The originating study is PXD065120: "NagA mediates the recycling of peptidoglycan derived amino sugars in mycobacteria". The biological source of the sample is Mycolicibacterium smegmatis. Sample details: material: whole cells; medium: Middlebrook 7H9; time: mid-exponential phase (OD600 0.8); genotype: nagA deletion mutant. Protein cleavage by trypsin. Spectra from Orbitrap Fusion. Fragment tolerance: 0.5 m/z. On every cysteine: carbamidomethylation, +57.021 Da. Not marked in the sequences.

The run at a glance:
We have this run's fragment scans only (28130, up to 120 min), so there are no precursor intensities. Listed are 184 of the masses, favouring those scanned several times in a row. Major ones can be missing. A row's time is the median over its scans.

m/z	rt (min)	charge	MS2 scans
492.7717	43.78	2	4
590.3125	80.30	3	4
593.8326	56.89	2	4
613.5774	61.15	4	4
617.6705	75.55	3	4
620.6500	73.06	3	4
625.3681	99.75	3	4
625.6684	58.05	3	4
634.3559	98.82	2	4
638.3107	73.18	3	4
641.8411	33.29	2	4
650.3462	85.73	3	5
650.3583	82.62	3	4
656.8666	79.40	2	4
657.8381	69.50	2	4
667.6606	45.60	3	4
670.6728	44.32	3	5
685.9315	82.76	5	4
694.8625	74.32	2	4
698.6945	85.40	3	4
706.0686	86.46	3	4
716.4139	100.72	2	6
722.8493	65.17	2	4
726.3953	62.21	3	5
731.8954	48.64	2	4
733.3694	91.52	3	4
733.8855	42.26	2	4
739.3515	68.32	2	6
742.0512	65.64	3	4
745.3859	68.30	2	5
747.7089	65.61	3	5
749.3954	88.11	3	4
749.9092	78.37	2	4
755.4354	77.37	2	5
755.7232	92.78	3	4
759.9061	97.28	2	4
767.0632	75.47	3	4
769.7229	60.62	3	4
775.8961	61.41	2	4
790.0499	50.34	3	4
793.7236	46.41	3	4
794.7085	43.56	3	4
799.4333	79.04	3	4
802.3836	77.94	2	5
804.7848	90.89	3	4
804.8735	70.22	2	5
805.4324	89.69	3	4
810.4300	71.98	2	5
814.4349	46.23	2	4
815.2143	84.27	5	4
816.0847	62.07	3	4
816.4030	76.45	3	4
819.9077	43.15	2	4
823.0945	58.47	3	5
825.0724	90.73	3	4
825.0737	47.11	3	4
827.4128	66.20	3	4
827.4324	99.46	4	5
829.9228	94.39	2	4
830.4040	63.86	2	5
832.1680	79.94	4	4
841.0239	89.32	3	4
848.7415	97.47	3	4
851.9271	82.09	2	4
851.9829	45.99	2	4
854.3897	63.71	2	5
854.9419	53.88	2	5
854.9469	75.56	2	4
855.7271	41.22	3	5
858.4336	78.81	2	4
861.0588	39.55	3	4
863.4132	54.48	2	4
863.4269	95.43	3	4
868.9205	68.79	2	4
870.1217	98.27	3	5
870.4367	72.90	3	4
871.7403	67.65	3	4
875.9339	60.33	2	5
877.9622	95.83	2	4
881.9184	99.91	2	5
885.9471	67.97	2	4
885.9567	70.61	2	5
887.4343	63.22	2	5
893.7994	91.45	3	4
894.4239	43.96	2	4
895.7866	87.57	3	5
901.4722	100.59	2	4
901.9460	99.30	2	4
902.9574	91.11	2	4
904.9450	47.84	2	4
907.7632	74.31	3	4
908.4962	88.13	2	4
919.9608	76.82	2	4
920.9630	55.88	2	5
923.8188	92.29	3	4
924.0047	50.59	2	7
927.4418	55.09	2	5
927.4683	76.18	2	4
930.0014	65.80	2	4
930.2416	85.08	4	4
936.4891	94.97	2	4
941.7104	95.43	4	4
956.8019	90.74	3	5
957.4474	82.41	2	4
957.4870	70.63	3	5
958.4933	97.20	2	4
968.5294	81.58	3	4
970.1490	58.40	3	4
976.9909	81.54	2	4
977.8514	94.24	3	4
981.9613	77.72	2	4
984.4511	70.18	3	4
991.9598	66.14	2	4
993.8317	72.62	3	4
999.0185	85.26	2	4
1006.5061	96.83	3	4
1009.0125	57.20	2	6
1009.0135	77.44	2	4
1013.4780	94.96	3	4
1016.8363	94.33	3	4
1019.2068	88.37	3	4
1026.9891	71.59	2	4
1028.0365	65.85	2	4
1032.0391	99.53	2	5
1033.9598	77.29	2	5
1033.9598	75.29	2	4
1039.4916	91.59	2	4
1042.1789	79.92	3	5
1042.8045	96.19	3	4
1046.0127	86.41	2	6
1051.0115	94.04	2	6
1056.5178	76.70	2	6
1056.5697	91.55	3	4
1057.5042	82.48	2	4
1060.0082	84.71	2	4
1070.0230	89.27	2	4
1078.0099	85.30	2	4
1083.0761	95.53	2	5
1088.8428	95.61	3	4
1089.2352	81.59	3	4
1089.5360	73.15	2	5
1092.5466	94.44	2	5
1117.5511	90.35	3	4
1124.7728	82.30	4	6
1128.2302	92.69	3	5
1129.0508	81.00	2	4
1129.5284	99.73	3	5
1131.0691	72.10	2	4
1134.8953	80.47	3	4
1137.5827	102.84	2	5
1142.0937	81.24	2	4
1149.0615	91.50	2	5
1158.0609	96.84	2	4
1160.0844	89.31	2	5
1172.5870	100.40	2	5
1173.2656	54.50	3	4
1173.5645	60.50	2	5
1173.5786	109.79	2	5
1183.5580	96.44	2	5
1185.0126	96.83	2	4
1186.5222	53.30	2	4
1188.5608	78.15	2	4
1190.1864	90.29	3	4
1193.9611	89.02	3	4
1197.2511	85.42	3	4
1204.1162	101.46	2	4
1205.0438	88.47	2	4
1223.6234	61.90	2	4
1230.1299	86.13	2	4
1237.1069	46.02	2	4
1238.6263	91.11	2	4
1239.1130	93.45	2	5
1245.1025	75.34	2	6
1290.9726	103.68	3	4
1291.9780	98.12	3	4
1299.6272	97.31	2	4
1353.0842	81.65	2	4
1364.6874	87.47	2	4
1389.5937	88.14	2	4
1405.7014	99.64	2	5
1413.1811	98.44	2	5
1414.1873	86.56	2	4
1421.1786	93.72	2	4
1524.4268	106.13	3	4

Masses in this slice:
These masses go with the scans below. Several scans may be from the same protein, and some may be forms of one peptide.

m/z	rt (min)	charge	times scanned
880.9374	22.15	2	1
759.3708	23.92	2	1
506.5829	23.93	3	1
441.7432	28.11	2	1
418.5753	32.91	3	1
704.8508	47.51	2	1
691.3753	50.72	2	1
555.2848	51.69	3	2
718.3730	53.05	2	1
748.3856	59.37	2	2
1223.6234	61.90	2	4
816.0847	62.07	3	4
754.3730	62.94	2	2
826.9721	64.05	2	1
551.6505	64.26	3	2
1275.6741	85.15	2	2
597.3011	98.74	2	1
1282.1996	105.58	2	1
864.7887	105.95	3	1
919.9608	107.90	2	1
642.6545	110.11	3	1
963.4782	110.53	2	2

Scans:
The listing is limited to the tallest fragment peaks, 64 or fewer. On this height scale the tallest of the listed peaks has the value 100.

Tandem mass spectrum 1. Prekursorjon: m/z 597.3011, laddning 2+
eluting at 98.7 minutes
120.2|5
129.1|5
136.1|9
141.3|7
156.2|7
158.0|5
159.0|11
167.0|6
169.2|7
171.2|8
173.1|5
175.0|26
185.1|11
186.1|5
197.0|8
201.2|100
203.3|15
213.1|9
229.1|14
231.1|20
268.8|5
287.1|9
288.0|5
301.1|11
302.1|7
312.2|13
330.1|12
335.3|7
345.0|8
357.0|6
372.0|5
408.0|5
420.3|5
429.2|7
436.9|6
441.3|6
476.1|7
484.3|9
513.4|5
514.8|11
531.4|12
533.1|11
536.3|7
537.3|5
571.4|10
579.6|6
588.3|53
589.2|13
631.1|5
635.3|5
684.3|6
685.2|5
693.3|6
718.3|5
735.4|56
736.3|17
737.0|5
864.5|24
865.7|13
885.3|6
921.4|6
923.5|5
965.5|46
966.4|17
Fragment annotation:
mz,ion
175.0,y1
531.4,y4
735.4,y6
864.5,y7
965.5,y8
229.1,b2
330.1,b3
158.0,y1-NH3
571.4,y5-NH3
718.3,y6-NH3
312.2,b3-H2O
441.3,b4-H2O
201.2,a2
635.3,a6
120.2,F immonium
159.0,W immonium
736.3,y6 isotope
865.7,y7 isotope
966.4,y8 isotope
Candidate sequences: {"DITEFGGWLR": "99%"}

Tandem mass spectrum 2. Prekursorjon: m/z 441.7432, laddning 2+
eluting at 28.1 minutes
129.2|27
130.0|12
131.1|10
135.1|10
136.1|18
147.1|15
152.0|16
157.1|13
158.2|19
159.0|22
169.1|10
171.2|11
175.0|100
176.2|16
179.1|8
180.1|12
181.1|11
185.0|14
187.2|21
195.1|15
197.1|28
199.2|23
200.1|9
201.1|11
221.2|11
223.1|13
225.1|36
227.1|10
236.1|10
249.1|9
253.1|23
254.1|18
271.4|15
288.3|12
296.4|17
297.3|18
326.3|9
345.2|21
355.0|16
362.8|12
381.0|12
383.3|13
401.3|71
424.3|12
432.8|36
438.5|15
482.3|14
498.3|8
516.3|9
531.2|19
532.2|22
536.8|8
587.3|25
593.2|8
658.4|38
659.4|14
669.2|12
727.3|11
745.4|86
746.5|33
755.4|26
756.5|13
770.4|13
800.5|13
Fragment annotation:
mz,ion
175.0,y1
288.3,y2
401.3,y3
516.3,y4
587.3,y5
658.4,y6
745.4,y7
225.1,b2
482.3,b5
157.1,y1-H2O
383.3,y3-H2O
498.3,y4-H2O
197.1,a2
432.8,precursor-H2O²⁺
659.4,y6 isotope
746.5,y7 isotope
Candidate sequences: {"HSAADLLR": "99%"}

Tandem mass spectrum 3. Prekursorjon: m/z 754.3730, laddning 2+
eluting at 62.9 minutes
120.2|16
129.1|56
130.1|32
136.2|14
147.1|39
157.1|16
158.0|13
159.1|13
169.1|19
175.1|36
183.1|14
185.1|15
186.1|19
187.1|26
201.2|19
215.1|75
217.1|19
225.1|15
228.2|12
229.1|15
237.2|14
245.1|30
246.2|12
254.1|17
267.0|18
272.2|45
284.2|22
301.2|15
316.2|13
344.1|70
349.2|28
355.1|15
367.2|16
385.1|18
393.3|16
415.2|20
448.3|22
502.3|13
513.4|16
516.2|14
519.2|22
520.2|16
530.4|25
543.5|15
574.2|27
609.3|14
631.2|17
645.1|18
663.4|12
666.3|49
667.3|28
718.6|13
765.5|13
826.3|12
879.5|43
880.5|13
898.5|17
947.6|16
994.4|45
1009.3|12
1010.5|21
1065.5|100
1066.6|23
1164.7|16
Fragment annotation:
mz,ion
175.1,y1
349.2,y3
448.3,y4
519.2,y5
666.3,y6
765.5,y7
879.5,y8
994.4,y9
1065.5,y10
1164.7,y11
215.1,b2
344.1,b3
157.1,y1-H2O
502.3,y5-NH3
187.1,a2
316.2,a3
415.2,a4
120.2,F immonium
880.5,y8 isotope
1066.6,y10 isotope
Candidate sequences: {"VDEVADNVFAVSSR": "99%"}

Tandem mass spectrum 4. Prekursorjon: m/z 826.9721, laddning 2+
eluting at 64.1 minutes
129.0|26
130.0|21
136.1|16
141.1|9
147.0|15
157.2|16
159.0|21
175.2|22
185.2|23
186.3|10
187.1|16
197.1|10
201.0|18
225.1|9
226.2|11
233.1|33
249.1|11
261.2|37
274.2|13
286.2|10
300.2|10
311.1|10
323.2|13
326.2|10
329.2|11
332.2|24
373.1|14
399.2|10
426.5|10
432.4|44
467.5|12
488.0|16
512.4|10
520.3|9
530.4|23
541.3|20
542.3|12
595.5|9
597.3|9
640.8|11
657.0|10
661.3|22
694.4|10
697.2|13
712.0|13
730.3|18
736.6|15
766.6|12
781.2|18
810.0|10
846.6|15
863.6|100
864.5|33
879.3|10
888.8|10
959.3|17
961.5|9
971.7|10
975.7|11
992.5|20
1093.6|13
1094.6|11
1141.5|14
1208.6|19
Fragment annotation:
mz,ion
175.2,y1
274.2,y2
541.3,y5
766.6,y7
863.6,y8
432.4,y8²⁺
992.5,y9
1093.6,y10
1208.6,y11
261.2,b2
332.2,b3
661.3,b6
233.1,a2
864.5,y8 isotope
Candidate sequences: {"LFALDTEPPKPGLVR": "99%"}

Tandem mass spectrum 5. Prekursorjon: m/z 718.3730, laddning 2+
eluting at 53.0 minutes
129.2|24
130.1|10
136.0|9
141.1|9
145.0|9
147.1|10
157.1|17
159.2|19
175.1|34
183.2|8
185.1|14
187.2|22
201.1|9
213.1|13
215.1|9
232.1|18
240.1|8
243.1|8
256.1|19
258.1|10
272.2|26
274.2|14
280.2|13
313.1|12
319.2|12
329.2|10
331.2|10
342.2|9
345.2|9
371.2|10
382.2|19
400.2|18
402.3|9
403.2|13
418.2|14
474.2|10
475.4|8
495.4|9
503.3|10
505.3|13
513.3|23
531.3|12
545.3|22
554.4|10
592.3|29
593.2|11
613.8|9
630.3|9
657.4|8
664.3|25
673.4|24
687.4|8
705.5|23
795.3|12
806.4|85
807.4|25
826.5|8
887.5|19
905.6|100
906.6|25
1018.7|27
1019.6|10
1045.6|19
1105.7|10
Fragment annotation:
mz,ion
232.1,y2
319.2,y3
505.3,y5
592.3,y6
705.5,y7
806.4,y8
905.6,y9
1018.7,y10
1105.7,y11
274.2,b3
331.2,b4
531.3,b6
630.3,b7
157.1,y1-H2O
215.1,y2-NH3
687.4,y7-H2O
887.5,y9-H2O
185.1,b2-H2O
256.1,b3-H2O
313.1,b4-H2O
513.3,b6-H2O
826.5,b9-H2O
503.3,a6
175.1,y1 or a2
400.2,y4-H2O or b5-H2O
418.2,b5 or y4
593.2,y6 isotope
807.4,y8 isotope
906.6,y9 isotope
1019.6,y10 isotope
Candidate sequences: {"SDAGSIVTISSVSGR": "99%"}

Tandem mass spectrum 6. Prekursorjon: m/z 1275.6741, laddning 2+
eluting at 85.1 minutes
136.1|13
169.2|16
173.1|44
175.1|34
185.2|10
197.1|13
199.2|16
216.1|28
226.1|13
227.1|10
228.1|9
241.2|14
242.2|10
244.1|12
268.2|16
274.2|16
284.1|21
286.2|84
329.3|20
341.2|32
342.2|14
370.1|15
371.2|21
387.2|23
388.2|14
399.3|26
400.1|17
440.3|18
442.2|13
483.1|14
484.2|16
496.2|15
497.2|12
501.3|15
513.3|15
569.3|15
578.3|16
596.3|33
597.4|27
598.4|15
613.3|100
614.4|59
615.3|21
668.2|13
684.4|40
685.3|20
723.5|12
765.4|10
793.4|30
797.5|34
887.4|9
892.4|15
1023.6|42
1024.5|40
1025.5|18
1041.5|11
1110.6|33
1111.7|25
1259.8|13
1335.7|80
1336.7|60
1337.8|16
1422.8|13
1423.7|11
Fragment annotation:
mz,ion
175.1,y1
274.2,y2
387.2,y3
613.3,y5
684.4,y6
797.5,y7
1023.6,y9
1110.6,y10
1335.7,y13
1422.8,y14
173.1,b2
286.2,b3
399.3,b4
513.3,b5
1041.5,b11
268.2,b3-H2O
496.2,b5-NH3
596.3,b6-H2O
793.4,b8-NH3
685.3,y6 isotope
1111.7,y10 isotope
1336.7,y13 isotope
Candidate sequences: {"TALLNTPVSGSSSPGASPELAPELVR": "99%"}

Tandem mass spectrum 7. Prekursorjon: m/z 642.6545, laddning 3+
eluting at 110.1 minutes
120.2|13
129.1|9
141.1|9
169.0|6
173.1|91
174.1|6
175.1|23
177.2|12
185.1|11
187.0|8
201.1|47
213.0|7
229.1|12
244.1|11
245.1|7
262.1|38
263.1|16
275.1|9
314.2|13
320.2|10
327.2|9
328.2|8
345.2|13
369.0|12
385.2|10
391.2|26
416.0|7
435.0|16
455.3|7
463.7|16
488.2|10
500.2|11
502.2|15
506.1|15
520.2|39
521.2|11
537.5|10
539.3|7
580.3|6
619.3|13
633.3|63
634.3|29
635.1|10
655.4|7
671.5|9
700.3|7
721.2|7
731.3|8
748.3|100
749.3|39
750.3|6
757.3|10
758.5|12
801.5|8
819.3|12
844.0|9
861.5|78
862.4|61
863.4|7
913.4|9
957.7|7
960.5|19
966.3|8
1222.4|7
Fragment annotation:
mz,ion
175.1,y1
262.1,y2
391.2,y3
520.2,y4
633.3,y5
748.3,y6
861.5,y7
960.5,y8
1222.4,y10
201.1,b2
314.2,b3
385.2,b4
500.2,b5
819.3,b8
244.1,y2-H2O
502.2,y4-H2O
731.3,y6-NH3
539.3,b6-H2O
173.1,a2
120.2,F immonium
521.2,y4 isotope
634.3,y5 isotope
749.3,y6 isotope
Candidate sequences: {"SILADGFDFVLDLEESR": "99%"}

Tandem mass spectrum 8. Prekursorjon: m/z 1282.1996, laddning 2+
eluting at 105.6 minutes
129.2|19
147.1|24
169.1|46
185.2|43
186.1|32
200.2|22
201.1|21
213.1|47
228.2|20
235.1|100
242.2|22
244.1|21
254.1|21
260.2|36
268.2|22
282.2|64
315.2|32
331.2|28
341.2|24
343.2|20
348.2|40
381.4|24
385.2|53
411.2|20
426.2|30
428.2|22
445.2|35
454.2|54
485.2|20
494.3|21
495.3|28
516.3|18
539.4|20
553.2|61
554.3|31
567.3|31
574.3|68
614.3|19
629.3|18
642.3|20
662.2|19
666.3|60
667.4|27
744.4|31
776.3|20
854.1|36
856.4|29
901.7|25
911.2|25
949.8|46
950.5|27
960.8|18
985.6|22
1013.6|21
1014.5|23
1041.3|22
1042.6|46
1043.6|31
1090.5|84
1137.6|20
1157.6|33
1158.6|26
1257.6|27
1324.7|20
Fragment annotation:
mz,ion
147.1,y1
260.2,y2
331.2,y3
445.2,y4
574.3,y5
744.4,y7
1042.6,y11
1157.6,y12
629.3,y13²⁺
949.8,y18²⁺
1090.5,y21²⁺
213.1,b2
385.2,b4
553.2,b6
666.3,b7
1013.6,b10
854.1,b17²⁺
428.2,y4-NH3
185.2,a2
454.2,a5
242.2,a3 or y2-H2O
985.6,y10 or a10
667.4,b7 isotope
1043.6,y11 isotope
1158.6,y12 isotope
Candidate sequences: {"VLGDPALPHLFFVDGGALAVENALK": "99%"}

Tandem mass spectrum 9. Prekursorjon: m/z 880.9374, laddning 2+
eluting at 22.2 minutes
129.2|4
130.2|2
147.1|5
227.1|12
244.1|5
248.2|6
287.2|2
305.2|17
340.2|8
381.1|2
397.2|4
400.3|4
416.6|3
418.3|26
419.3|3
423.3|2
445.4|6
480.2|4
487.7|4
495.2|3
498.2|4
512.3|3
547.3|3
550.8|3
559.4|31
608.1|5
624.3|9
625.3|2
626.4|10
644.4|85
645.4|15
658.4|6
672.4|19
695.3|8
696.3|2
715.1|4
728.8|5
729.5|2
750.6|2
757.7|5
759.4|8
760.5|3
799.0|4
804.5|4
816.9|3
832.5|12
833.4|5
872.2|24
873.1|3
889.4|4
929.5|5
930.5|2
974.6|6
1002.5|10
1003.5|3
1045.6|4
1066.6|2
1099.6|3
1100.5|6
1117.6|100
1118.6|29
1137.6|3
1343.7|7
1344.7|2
Fragment annotation:
mz,ion
147.1,y1
248.2,y2
305.2,y3
418.3,y4
547.3,y5
644.4,y6
759.4,y7
929.5,y9
1066.6,y10
1137.6,y11
244.1,b2
381.1,b3
495.2,b4
624.3,b5
695.3,b6
832.5,b7
889.4,b8
1002.5,b9
1117.6,b10
559.4,b10²⁺
1343.7,b12
672.4,b12²⁺
129.2,y1-H2O
287.2,y3-H2O
400.3,y4-H2O
626.4,y6-H2O
227.1,b2-NH3
1099.6,b10-H2O
1100.5,b10-NH3
804.5,a7
974.6,a9
872.2,precursor-H2O²⁺
419.3,y4 isotope
625.3,b5 isotope
645.4,y6 isotope
696.3,b6 isotope
760.5,y7 isotope
833.4,b7 isotope
930.5,y9 isotope
1003.5,b9 isotope
1118.6,b10 isotope
1344.7,b12 isotope
Candidate sequences: {"SRHNEAHGIDPELGTK": "99%"}

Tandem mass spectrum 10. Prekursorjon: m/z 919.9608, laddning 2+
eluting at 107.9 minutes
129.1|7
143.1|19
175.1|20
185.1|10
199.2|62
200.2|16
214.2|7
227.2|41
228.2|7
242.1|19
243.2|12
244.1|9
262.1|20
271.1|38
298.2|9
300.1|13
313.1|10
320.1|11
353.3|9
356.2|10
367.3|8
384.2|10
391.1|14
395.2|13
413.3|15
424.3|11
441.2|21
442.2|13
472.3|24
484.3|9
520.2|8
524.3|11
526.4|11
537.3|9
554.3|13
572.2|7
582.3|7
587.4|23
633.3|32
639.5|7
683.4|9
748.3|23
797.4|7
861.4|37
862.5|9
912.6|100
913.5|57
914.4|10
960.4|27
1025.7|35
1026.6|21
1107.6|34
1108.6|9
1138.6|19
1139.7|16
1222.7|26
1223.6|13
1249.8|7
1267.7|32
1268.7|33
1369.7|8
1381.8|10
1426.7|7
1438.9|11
Relative to scan 7, this peptide measures about 87.03 Da lighter. Recurring here: that scan's y1, y2, y3, y4, y5, y6, y7 and y10. Moved by the same mass: that scan's b3 to 227.2 (b2 here), b4 to 298.2 (b3 here), b5 to 413.3 (b4 here).
Fragment annotation:
mz,ion
175.1,y1
262.1,y2
391.1,y3
520.2,y4
633.3,y5
748.3,y6
861.4,y7
1107.6,y9
554.3,y9²⁺
1222.7,y10
1369.7,y11
1426.7,y12
227.2,b2
298.2,b3
413.3,b4
395.2,b4-H2O
199.2,a2
960.4,y8 or b9-H2O
862.5,y7 isotope
1108.6,y9 isotope
1223.6,y10 isotope
Candidate sequences: {"ILADGFDFVLDLEESR": "99%"}

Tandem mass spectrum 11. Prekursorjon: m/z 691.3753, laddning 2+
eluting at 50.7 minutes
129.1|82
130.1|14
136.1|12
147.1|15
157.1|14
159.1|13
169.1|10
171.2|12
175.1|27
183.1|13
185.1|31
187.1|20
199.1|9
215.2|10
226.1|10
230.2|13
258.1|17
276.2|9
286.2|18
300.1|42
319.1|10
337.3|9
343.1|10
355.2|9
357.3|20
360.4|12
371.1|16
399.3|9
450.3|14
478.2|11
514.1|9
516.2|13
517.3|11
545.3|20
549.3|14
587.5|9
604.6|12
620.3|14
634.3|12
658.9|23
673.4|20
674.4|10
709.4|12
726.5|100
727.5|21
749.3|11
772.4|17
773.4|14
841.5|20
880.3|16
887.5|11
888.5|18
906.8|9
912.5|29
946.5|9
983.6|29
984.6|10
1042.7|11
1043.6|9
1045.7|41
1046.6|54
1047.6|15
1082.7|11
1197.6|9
Fragment annotation:
mz,ion
175.1,y1
516.2,y5
726.5,y7
841.5,y8
912.5,y9
983.6,y10
1082.7,y11
1197.6,y12
185.1,b2
300.1,b3
399.3,b4
343.1,y3-NH3
709.4,y7-NH3
371.1,a4
157.1,a2 or y1-H2O
727.5,y7 isotope
984.6,y10 isotope
Candidate sequences: {"IADVAADPIGVNAR": "99%"}

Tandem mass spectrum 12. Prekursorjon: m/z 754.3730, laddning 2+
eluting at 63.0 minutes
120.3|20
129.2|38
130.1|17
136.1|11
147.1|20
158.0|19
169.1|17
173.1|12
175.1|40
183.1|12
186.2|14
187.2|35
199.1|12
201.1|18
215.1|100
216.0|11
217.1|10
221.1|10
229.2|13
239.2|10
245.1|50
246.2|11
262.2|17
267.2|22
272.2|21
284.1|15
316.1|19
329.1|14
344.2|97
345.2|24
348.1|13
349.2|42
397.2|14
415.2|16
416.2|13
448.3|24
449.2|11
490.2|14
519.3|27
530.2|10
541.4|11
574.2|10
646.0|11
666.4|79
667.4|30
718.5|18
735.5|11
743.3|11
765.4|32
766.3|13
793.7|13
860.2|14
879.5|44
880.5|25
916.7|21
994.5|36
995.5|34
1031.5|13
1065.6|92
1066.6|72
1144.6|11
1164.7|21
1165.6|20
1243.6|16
The same precursor as scan 3 and at about the same time. Shared peaks include scan 3's y4, y5, y6, y7, y8, y9, y10 and y11.
Fragment annotation:
mz,ion
175.1,y1
262.2,y2
349.2,y3
448.3,y4
519.3,y5
666.4,y6
765.4,y7
879.5,y8
994.5,y9
1065.6,y10
1164.7,y11
215.1,b2
344.2,b3
743.3,b7
187.2,a2
316.1,a3
415.2,a4
667.4,y6 isotope
766.3,y7 isotope
880.5,y8 isotope
1066.6,y10 isotope
Candidate sequences: {"VDEVADNVFAVSSR": "99%"}

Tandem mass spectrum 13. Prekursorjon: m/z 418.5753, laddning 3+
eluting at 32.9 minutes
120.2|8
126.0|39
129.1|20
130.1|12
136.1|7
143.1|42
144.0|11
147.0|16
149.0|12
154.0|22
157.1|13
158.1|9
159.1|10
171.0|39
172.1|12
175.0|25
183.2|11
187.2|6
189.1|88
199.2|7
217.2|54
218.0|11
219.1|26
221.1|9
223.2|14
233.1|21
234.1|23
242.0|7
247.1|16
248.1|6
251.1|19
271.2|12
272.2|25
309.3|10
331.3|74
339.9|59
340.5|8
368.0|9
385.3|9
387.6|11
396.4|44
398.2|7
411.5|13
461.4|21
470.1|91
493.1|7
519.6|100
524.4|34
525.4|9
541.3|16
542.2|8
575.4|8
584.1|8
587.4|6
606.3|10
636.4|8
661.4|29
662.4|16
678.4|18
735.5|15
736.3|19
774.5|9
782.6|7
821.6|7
Fragment annotation:
mz,ion
175.0,y1
272.2,y2
541.3,y4
271.2,y4²⁺
678.4,y5
339.9,y5²⁺
396.4,y6²⁺
470.1,y7²⁺
519.6,y8²⁺
584.1,y9²⁺
217.2,b2
157.1,y1-H2O
661.4,y5-NH3
774.5,y6-NH3
199.2,b2-H2O
189.1,a2
120.2,F immonium
542.2,y4 isotope
662.4,y5-NH3 isotope
Candidate sequences: {"SEVFIHLRPR": "99%"}

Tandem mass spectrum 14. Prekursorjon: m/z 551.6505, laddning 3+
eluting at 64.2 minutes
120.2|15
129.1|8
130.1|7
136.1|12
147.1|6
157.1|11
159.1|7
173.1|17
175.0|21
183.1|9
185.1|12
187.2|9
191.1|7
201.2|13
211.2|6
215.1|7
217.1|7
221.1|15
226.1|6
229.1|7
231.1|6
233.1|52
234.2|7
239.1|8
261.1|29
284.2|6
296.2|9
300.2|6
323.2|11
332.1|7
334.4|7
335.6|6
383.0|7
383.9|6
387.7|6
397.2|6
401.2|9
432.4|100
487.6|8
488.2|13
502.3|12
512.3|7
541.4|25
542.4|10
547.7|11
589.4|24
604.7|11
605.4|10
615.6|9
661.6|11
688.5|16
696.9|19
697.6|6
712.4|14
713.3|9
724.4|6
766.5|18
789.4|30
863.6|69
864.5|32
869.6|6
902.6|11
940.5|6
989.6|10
The same neutral mass as scan 4, in a different charge state and at about the same time. The peaks in common include that scan's b2, b3, y1, y5, y7, y8 and y8²⁺.
Fragment annotation:
mz,ion
175.0,y1
541.4,y5
766.5,y7
863.6,y8
432.4,y8²⁺
661.6,y12²⁺
696.9,y13²⁺
261.1,b2
332.1,b3
157.1,y1-H2O
869.6,b8-H2O
233.1,a2
547.7,y10²⁺ or b10-H2O²⁺
120.2,F immonium
864.5,y8 isotope
Candidate sequences: {"LFALDTEPPKPGLVR": "99%"}

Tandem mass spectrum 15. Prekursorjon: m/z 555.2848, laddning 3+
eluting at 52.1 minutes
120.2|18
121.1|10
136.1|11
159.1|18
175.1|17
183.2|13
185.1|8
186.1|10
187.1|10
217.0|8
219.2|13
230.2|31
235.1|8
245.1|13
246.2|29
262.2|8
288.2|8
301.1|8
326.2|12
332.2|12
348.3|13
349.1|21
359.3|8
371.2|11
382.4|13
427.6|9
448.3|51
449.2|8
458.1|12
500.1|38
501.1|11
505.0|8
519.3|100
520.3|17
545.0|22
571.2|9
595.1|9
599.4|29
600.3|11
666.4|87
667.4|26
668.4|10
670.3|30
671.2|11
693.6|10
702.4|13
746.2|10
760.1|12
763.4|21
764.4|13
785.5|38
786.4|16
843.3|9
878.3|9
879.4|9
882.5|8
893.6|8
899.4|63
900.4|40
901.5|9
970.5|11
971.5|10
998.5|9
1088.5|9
Against scan 3, the neutral mass is about 156.10 Da heavier. Recurring here: scan 3's y1, y3, y4, y5 and y6. Moved by the same mass: scan 3's b2 to 371.2 (b3 here).
Fragment annotation:
mz,ion
175.1,y1
262.2,y2
349.1,y3
448.3,y4
519.3,y5
666.4,y6
371.2,b3
186.1,b3²⁺
599.4,b5
670.3,b6
785.5,b7
899.4,b8
998.5,b9
245.1,y2-NH3
332.2,y3-NH3
882.5,b8-NH3
500.1,b9²⁺ or b4
120.2,F immonium
449.2,y4 isotope
520.3,y5 isotope
600.3,b5 isotope
667.4,y6 isotope
671.2,b6 isotope
786.4,b7 isotope
900.4,b8 isotope
Candidate sequences: {"RVDEVADNVFAVSSR": "99%"}

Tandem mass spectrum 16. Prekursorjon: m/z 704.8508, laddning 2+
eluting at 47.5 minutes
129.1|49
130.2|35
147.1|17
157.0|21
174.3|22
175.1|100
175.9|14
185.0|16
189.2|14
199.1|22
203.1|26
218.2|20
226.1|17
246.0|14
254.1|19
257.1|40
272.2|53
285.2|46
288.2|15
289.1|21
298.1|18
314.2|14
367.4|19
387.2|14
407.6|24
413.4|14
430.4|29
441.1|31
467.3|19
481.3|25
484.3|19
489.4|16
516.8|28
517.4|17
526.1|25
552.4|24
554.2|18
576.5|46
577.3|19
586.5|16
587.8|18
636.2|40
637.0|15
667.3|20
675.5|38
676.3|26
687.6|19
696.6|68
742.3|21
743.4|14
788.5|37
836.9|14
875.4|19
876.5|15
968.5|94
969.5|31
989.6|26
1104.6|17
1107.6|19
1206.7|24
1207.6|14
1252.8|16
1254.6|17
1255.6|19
Fragment annotation:
mz,ion
175.1,y1
298.1,y5²⁺
742.3,y6
968.5,y8
636.2,y10²⁺
285.2,b2
441.1,b3
667.3,b5
552.4,b9²⁺
157.0,y1-H2O
288.2,y2-H2O
289.1,y2-NH3
1107.6,y9-NH3
1254.6,y10-NH3
257.1,a2
969.5,y8 isotope
Candidate sequences: {"HFRPEFFAAMR": "99%"}

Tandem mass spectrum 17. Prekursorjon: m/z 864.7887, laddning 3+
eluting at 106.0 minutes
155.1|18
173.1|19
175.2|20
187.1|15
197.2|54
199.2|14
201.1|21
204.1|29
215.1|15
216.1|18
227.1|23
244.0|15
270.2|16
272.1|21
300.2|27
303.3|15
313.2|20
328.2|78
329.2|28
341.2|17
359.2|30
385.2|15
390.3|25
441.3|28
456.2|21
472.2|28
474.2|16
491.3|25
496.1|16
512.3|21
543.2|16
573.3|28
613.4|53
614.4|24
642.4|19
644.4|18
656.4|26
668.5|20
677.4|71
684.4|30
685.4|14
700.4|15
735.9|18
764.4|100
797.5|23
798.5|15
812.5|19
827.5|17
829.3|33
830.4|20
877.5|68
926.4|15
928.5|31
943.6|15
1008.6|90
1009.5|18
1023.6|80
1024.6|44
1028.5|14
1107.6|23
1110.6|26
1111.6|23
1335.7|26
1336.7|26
Compared with scan 6, this peptide measures about 42.01 Da heavier. The peaks in common include scan 6's y1, y5, y6, y7, y9, y10 and y13. Moved by the same mass: that scan's b2 to 215.1, b3 to 328.2, b4 to 441.3.
Fragment annotation:
mz,ion
175.2,y1
613.4,y5
684.4,y6
797.5,y7
926.4,y8
1023.6,y9
512.3,y9²⁺
1110.6,y10
1335.7,y13
668.5,y13²⁺
827.5,y17²⁺
215.1,b2
328.2,b3
441.3,b4
656.4,b6
197.2,b2-H2O
187.1,a2
300.2,a3
614.4,y5 isotope
685.4,y6 isotope
798.5,y7 isotope
1024.6,y9 isotope
Candidate sequences: {"[Acetyl]-TALLNTPVSGSSSPGASPELAPELVR": "99%"}

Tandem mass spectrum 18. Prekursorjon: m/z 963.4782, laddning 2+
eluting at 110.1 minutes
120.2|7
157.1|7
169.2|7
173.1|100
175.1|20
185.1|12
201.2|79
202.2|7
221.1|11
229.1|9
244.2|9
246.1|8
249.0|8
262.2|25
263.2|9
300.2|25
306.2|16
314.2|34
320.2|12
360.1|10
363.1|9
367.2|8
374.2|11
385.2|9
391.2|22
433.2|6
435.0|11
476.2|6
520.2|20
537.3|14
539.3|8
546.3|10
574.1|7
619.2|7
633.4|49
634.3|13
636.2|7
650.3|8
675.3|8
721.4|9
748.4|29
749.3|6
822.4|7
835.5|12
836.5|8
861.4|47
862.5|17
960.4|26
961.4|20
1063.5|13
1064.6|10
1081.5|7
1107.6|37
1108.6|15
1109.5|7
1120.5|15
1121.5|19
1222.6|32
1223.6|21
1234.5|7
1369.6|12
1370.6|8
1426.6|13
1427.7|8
The same neutral mass as scan 7, at another charge and at about the same time. Shared peaks include scan 7's y2, y3, y4, y5, y6, y7, y8 and y10.
Fragment annotation:
mz,ion
175.1,y1
262.2,y2
391.2,y3
520.2,y4
633.4,y5
748.4,y6
861.4,y7
960.4,y8
1107.6,y9
1222.6,y10
1369.6,y11
1426.6,y12
201.2,b2
314.2,b3
385.2,b4
157.1,y1-H2O
244.2,y2-H2O
374.2,y3-NH3
367.2,b4-H2O
539.3,b6-H2O
173.1,a2
120.2,F immonium
634.3,y5 isotope
749.3,y6 isotope
862.5,y7 isotope
961.4,y8 isotope
1108.6,y9 isotope
1223.6,y10 isotope
1370.6,y11 isotope
1427.7,y12 isotope
Candidate sequences: {"SILADGFDFVLDLEESR": "99%"}

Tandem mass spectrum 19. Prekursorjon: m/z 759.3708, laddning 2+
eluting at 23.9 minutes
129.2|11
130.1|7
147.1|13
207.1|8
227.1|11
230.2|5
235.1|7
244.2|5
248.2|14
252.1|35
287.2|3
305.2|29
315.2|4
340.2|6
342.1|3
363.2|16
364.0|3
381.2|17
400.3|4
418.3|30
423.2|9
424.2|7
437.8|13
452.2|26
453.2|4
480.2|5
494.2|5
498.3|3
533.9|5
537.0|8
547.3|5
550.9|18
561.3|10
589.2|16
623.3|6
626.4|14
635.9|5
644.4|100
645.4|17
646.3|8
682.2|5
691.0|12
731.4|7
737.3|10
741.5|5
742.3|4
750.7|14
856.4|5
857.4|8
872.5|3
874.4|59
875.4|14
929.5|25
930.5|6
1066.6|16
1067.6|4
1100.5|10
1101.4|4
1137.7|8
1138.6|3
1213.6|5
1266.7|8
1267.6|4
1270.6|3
Relative to scan 9, this peptide measures about 243.13 Da lighter. Shared peaks include scan 9's y2, y3, y4, y5, y6, y9, y10 and y11. Shifted by that mass: scan 9's b4 to 252.1 (b2 here), b5 to 381.2 (b3 here), b6 to 452.2 (b4 here), b7 to 589.2 (b5 here), b8 to 646.3 (b6 here).
Fragment annotation:
mz,ion
147.1,y1
248.2,y2
305.2,y3
418.3,y4
547.3,y5
644.4,y6
872.5,y8
929.5,y9
1066.6,y10
533.9,y10²⁺
1137.7,y11
1266.7,y12
691.0,y13²⁺
252.1,b2
381.2,b3
452.2,b4
589.2,b5
646.3,b6
874.4,b8
437.8,b8²⁺
1100.5,b10
550.9,b10²⁺
1213.6,b11
1270.6,b12
129.2,y1-H2O
230.2,y2-H2O
287.2,y3-H2O
400.3,y4-H2O
626.4,y6-H2O
235.1,b2-NH3
363.2,b3-H2O
856.4,b8-H2O
857.4,b8-NH3
561.3,a5
731.4,a7
364.0,b3-H2O isotope
453.2,b4 isotope
645.4,y6 isotope
875.4,b8 isotope
930.5,y9 isotope
1067.6,y10 isotope
1101.4,b10 isotope
1138.6,y11 isotope
1267.6,y12 isotope
Candidate sequences: {"HNEAHGIDPELGTK": "99%"}

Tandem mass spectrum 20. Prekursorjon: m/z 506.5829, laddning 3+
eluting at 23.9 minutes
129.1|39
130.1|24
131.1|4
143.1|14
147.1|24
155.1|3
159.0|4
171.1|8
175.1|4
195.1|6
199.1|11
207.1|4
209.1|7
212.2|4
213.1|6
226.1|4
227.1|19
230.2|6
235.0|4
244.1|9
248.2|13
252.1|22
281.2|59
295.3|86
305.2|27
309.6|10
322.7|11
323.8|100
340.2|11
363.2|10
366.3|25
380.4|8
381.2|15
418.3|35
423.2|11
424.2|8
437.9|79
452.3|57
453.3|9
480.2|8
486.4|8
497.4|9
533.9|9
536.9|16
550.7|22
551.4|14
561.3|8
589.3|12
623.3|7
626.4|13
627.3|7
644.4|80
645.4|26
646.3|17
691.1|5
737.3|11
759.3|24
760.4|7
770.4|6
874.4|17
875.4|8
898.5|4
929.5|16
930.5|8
The same neutral mass as scan 19, at another charge and at about the same time. Recurring here: that scan's y1, y2, y3, y4, y6, y9, y10²⁺ and y13²⁺.
Fragment annotation:
mz,ion
147.1,y1
248.2,y2
305.2,y3
418.3,y4
644.4,y6
322.7,y6²⁺
929.5,y9
533.9,y10²⁺
423.2,y12³⁺
691.1,y13²⁺
252.1,b2
381.2,b3
452.3,b4
227.1,b4²⁺
589.3,b5
295.3,b5²⁺
323.8,b6²⁺
874.4,b8
437.9,b8²⁺
486.4,b9²⁺
550.7,b10²⁺
129.1,y1-H2O
230.2,y2-H2O
626.4,y6-H2O
235.0,b2-NH3
363.2,b3-H2O
380.4,y7²⁺ or b7²⁺
759.3,b7 or y7
453.3,b4 isotope
645.4,y6 isotope
875.4,b8 isotope
930.5,y9 isotope
Candidate sequences: {"HNEAHGIDPELGTK": "99%"}

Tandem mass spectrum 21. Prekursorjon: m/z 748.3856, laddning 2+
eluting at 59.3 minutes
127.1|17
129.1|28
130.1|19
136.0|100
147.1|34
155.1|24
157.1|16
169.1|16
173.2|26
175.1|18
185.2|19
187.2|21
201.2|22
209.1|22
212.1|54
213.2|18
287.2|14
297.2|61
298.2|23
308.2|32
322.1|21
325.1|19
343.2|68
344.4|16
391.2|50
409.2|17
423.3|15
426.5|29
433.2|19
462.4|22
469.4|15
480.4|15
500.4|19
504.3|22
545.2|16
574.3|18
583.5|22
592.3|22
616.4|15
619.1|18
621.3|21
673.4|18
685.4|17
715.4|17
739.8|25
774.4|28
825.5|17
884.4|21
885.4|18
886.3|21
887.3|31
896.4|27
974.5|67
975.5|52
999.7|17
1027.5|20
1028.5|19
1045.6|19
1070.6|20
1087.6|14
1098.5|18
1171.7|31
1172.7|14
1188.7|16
Fragment annotation:
mz,ion
147.1,y1
343.2,y3
673.4,y6
774.4,y7
887.3,y8
974.5,y9
1087.6,y10
1188.7,y11
308.2,b3
409.2,b4
129.1,y1-H2O
325.1,y3-H2O
1070.6,y10-NH3
127.1,b2-H2O
391.2,b4-H2O
504.3,b5-H2O
136.0,Y immonium
975.5,y9 isotope
Candidate sequences: {"SGYTLSLTNTDPVK": "99%"}

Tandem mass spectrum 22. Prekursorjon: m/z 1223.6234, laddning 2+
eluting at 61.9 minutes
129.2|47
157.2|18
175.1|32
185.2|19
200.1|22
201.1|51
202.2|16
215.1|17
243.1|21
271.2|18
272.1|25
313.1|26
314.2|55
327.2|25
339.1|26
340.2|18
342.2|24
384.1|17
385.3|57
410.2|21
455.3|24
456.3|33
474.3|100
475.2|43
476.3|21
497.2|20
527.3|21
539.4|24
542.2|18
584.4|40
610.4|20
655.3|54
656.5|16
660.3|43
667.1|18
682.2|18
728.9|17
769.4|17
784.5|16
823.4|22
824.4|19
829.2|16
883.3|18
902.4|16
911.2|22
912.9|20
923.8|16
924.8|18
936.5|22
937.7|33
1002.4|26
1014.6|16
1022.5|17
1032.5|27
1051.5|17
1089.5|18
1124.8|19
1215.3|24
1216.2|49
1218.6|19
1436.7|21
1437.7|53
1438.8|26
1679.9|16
Fragment annotation:
mz,ion
175.1,y1
474.3,y4
660.3,y6
823.4,y7
936.5,y8
1051.5,y9
1436.7,y13
201.1,b2
314.2,b3
385.3,b4
584.4,b6
655.3,b7
937.7,b18²⁺
157.2,y1-H2O
456.3,y4-H2O
1022.5,y19-H2O²⁺
475.2,y4 isotope
656.5,b7 isotope
Candidate sequences: {"AELAQAALNKPSNSDIYSVPMAR": "99%"}

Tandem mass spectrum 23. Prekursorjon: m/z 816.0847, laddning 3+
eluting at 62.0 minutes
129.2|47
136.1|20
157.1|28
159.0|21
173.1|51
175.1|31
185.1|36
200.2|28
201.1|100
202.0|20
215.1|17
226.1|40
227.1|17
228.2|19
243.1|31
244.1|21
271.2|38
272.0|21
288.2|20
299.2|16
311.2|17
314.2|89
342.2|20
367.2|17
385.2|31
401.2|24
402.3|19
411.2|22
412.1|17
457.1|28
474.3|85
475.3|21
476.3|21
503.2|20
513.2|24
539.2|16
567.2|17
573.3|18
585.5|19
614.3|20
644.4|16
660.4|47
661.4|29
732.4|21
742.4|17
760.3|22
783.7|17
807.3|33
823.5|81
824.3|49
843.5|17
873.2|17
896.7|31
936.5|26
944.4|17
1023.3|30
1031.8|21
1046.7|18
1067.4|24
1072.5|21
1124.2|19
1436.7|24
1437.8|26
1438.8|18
The same neutral mass as scan 22, in a different charge state and at about the same time. The peaks in common include that scan's b3, b4, y1, y4, y6, y7, y8 and y13.
Fragment annotation:
mz,ion
175.1,y1
474.3,y4
573.3,y5
660.4,y6
823.5,y7
936.5,y8
1436.7,y13
896.7,y16²⁺
1031.8,y19²⁺
1067.4,y20²⁺
201.1,b2
314.2,b3
385.2,b4
513.2,b5
157.1,y1-H2O
228.2,y2-H2O
367.2,b4-H2O
567.2,b6-NH3
173.1,a2
136.1,Y immonium
475.3,y4 isotope
824.3,y7 isotope
1437.8,y13 isotope
Candidate sequences: {"AELAQAALNKPSNSDIYSVPMAR": "99%"}

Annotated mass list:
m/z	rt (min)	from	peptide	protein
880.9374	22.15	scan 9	SRHNEAHGIDPELGTK	lat
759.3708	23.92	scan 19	HNEAHGIDPELGTK	lat
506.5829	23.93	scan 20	HNEAHGIDPELGTK	lat
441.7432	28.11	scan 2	HSAADLLR	atzF
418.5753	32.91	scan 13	SEVFIHLRPR	atzF
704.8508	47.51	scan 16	HFRPEFFAAMR	lat
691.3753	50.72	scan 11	IADVAADPIGVNAR	atzF
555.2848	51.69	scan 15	RVDEVADNVFAVSSR	lat
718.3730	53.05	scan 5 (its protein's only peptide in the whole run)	SDAGSIVTISSVSGR	Short-chain dehydrogenase/reductase SDR (I7FH69) (rests on one peptide)
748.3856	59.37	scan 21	SGYTLSLTNTDPVK	lat
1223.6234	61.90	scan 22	AELAQAALNKPSNSDIYSVPMAR	lat
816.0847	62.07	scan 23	AELAQAALNKPSNSDIYSVPMAR	lat
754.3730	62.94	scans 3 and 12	VDEVADNVFAVSSR	lat
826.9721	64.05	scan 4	LFALDTEPPKPGLVR	atzF
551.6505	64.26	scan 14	LFALDTEPPKPGLVR	atzF
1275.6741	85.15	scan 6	TALLNTPVSGSSSPGASPELAPELVR	lat
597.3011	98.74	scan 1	DITEFGGWLR	atzF
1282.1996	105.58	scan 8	VLGDPALPHLFFVDGGALAVENALK	lat
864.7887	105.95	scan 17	[Acetyl]-TALLNTPVSGSSSPGASPELAPELVR	lat
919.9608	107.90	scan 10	ILADGFDFVLDLEESR	lat
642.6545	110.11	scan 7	SILADGFDFVLDLEESR	lat
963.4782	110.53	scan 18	SILADGFDFVLDLEESR	lat

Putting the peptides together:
- Scans 1, 2, 4, 11, 13 and 14: 5 peptides of Allophanate hydrolase (atzF, A0QUF4). These scans cover residues 18-27, 309-316, 349-362, 466-480 and 539-548 of its 556 residues.
- Scans 3, 6, 7, 8, 9, 10, 12, 15, 16, 17, 18, 19, 20, 21, 22 and 23: 11 peptides of L-lysine-epsilon aminotransferase (lat, I7FH82). These scans cover residues 2-27, 33-49, 89-111, 119-143, 150-165, 177-190, 254-264 and 318-332 of its 454 residues.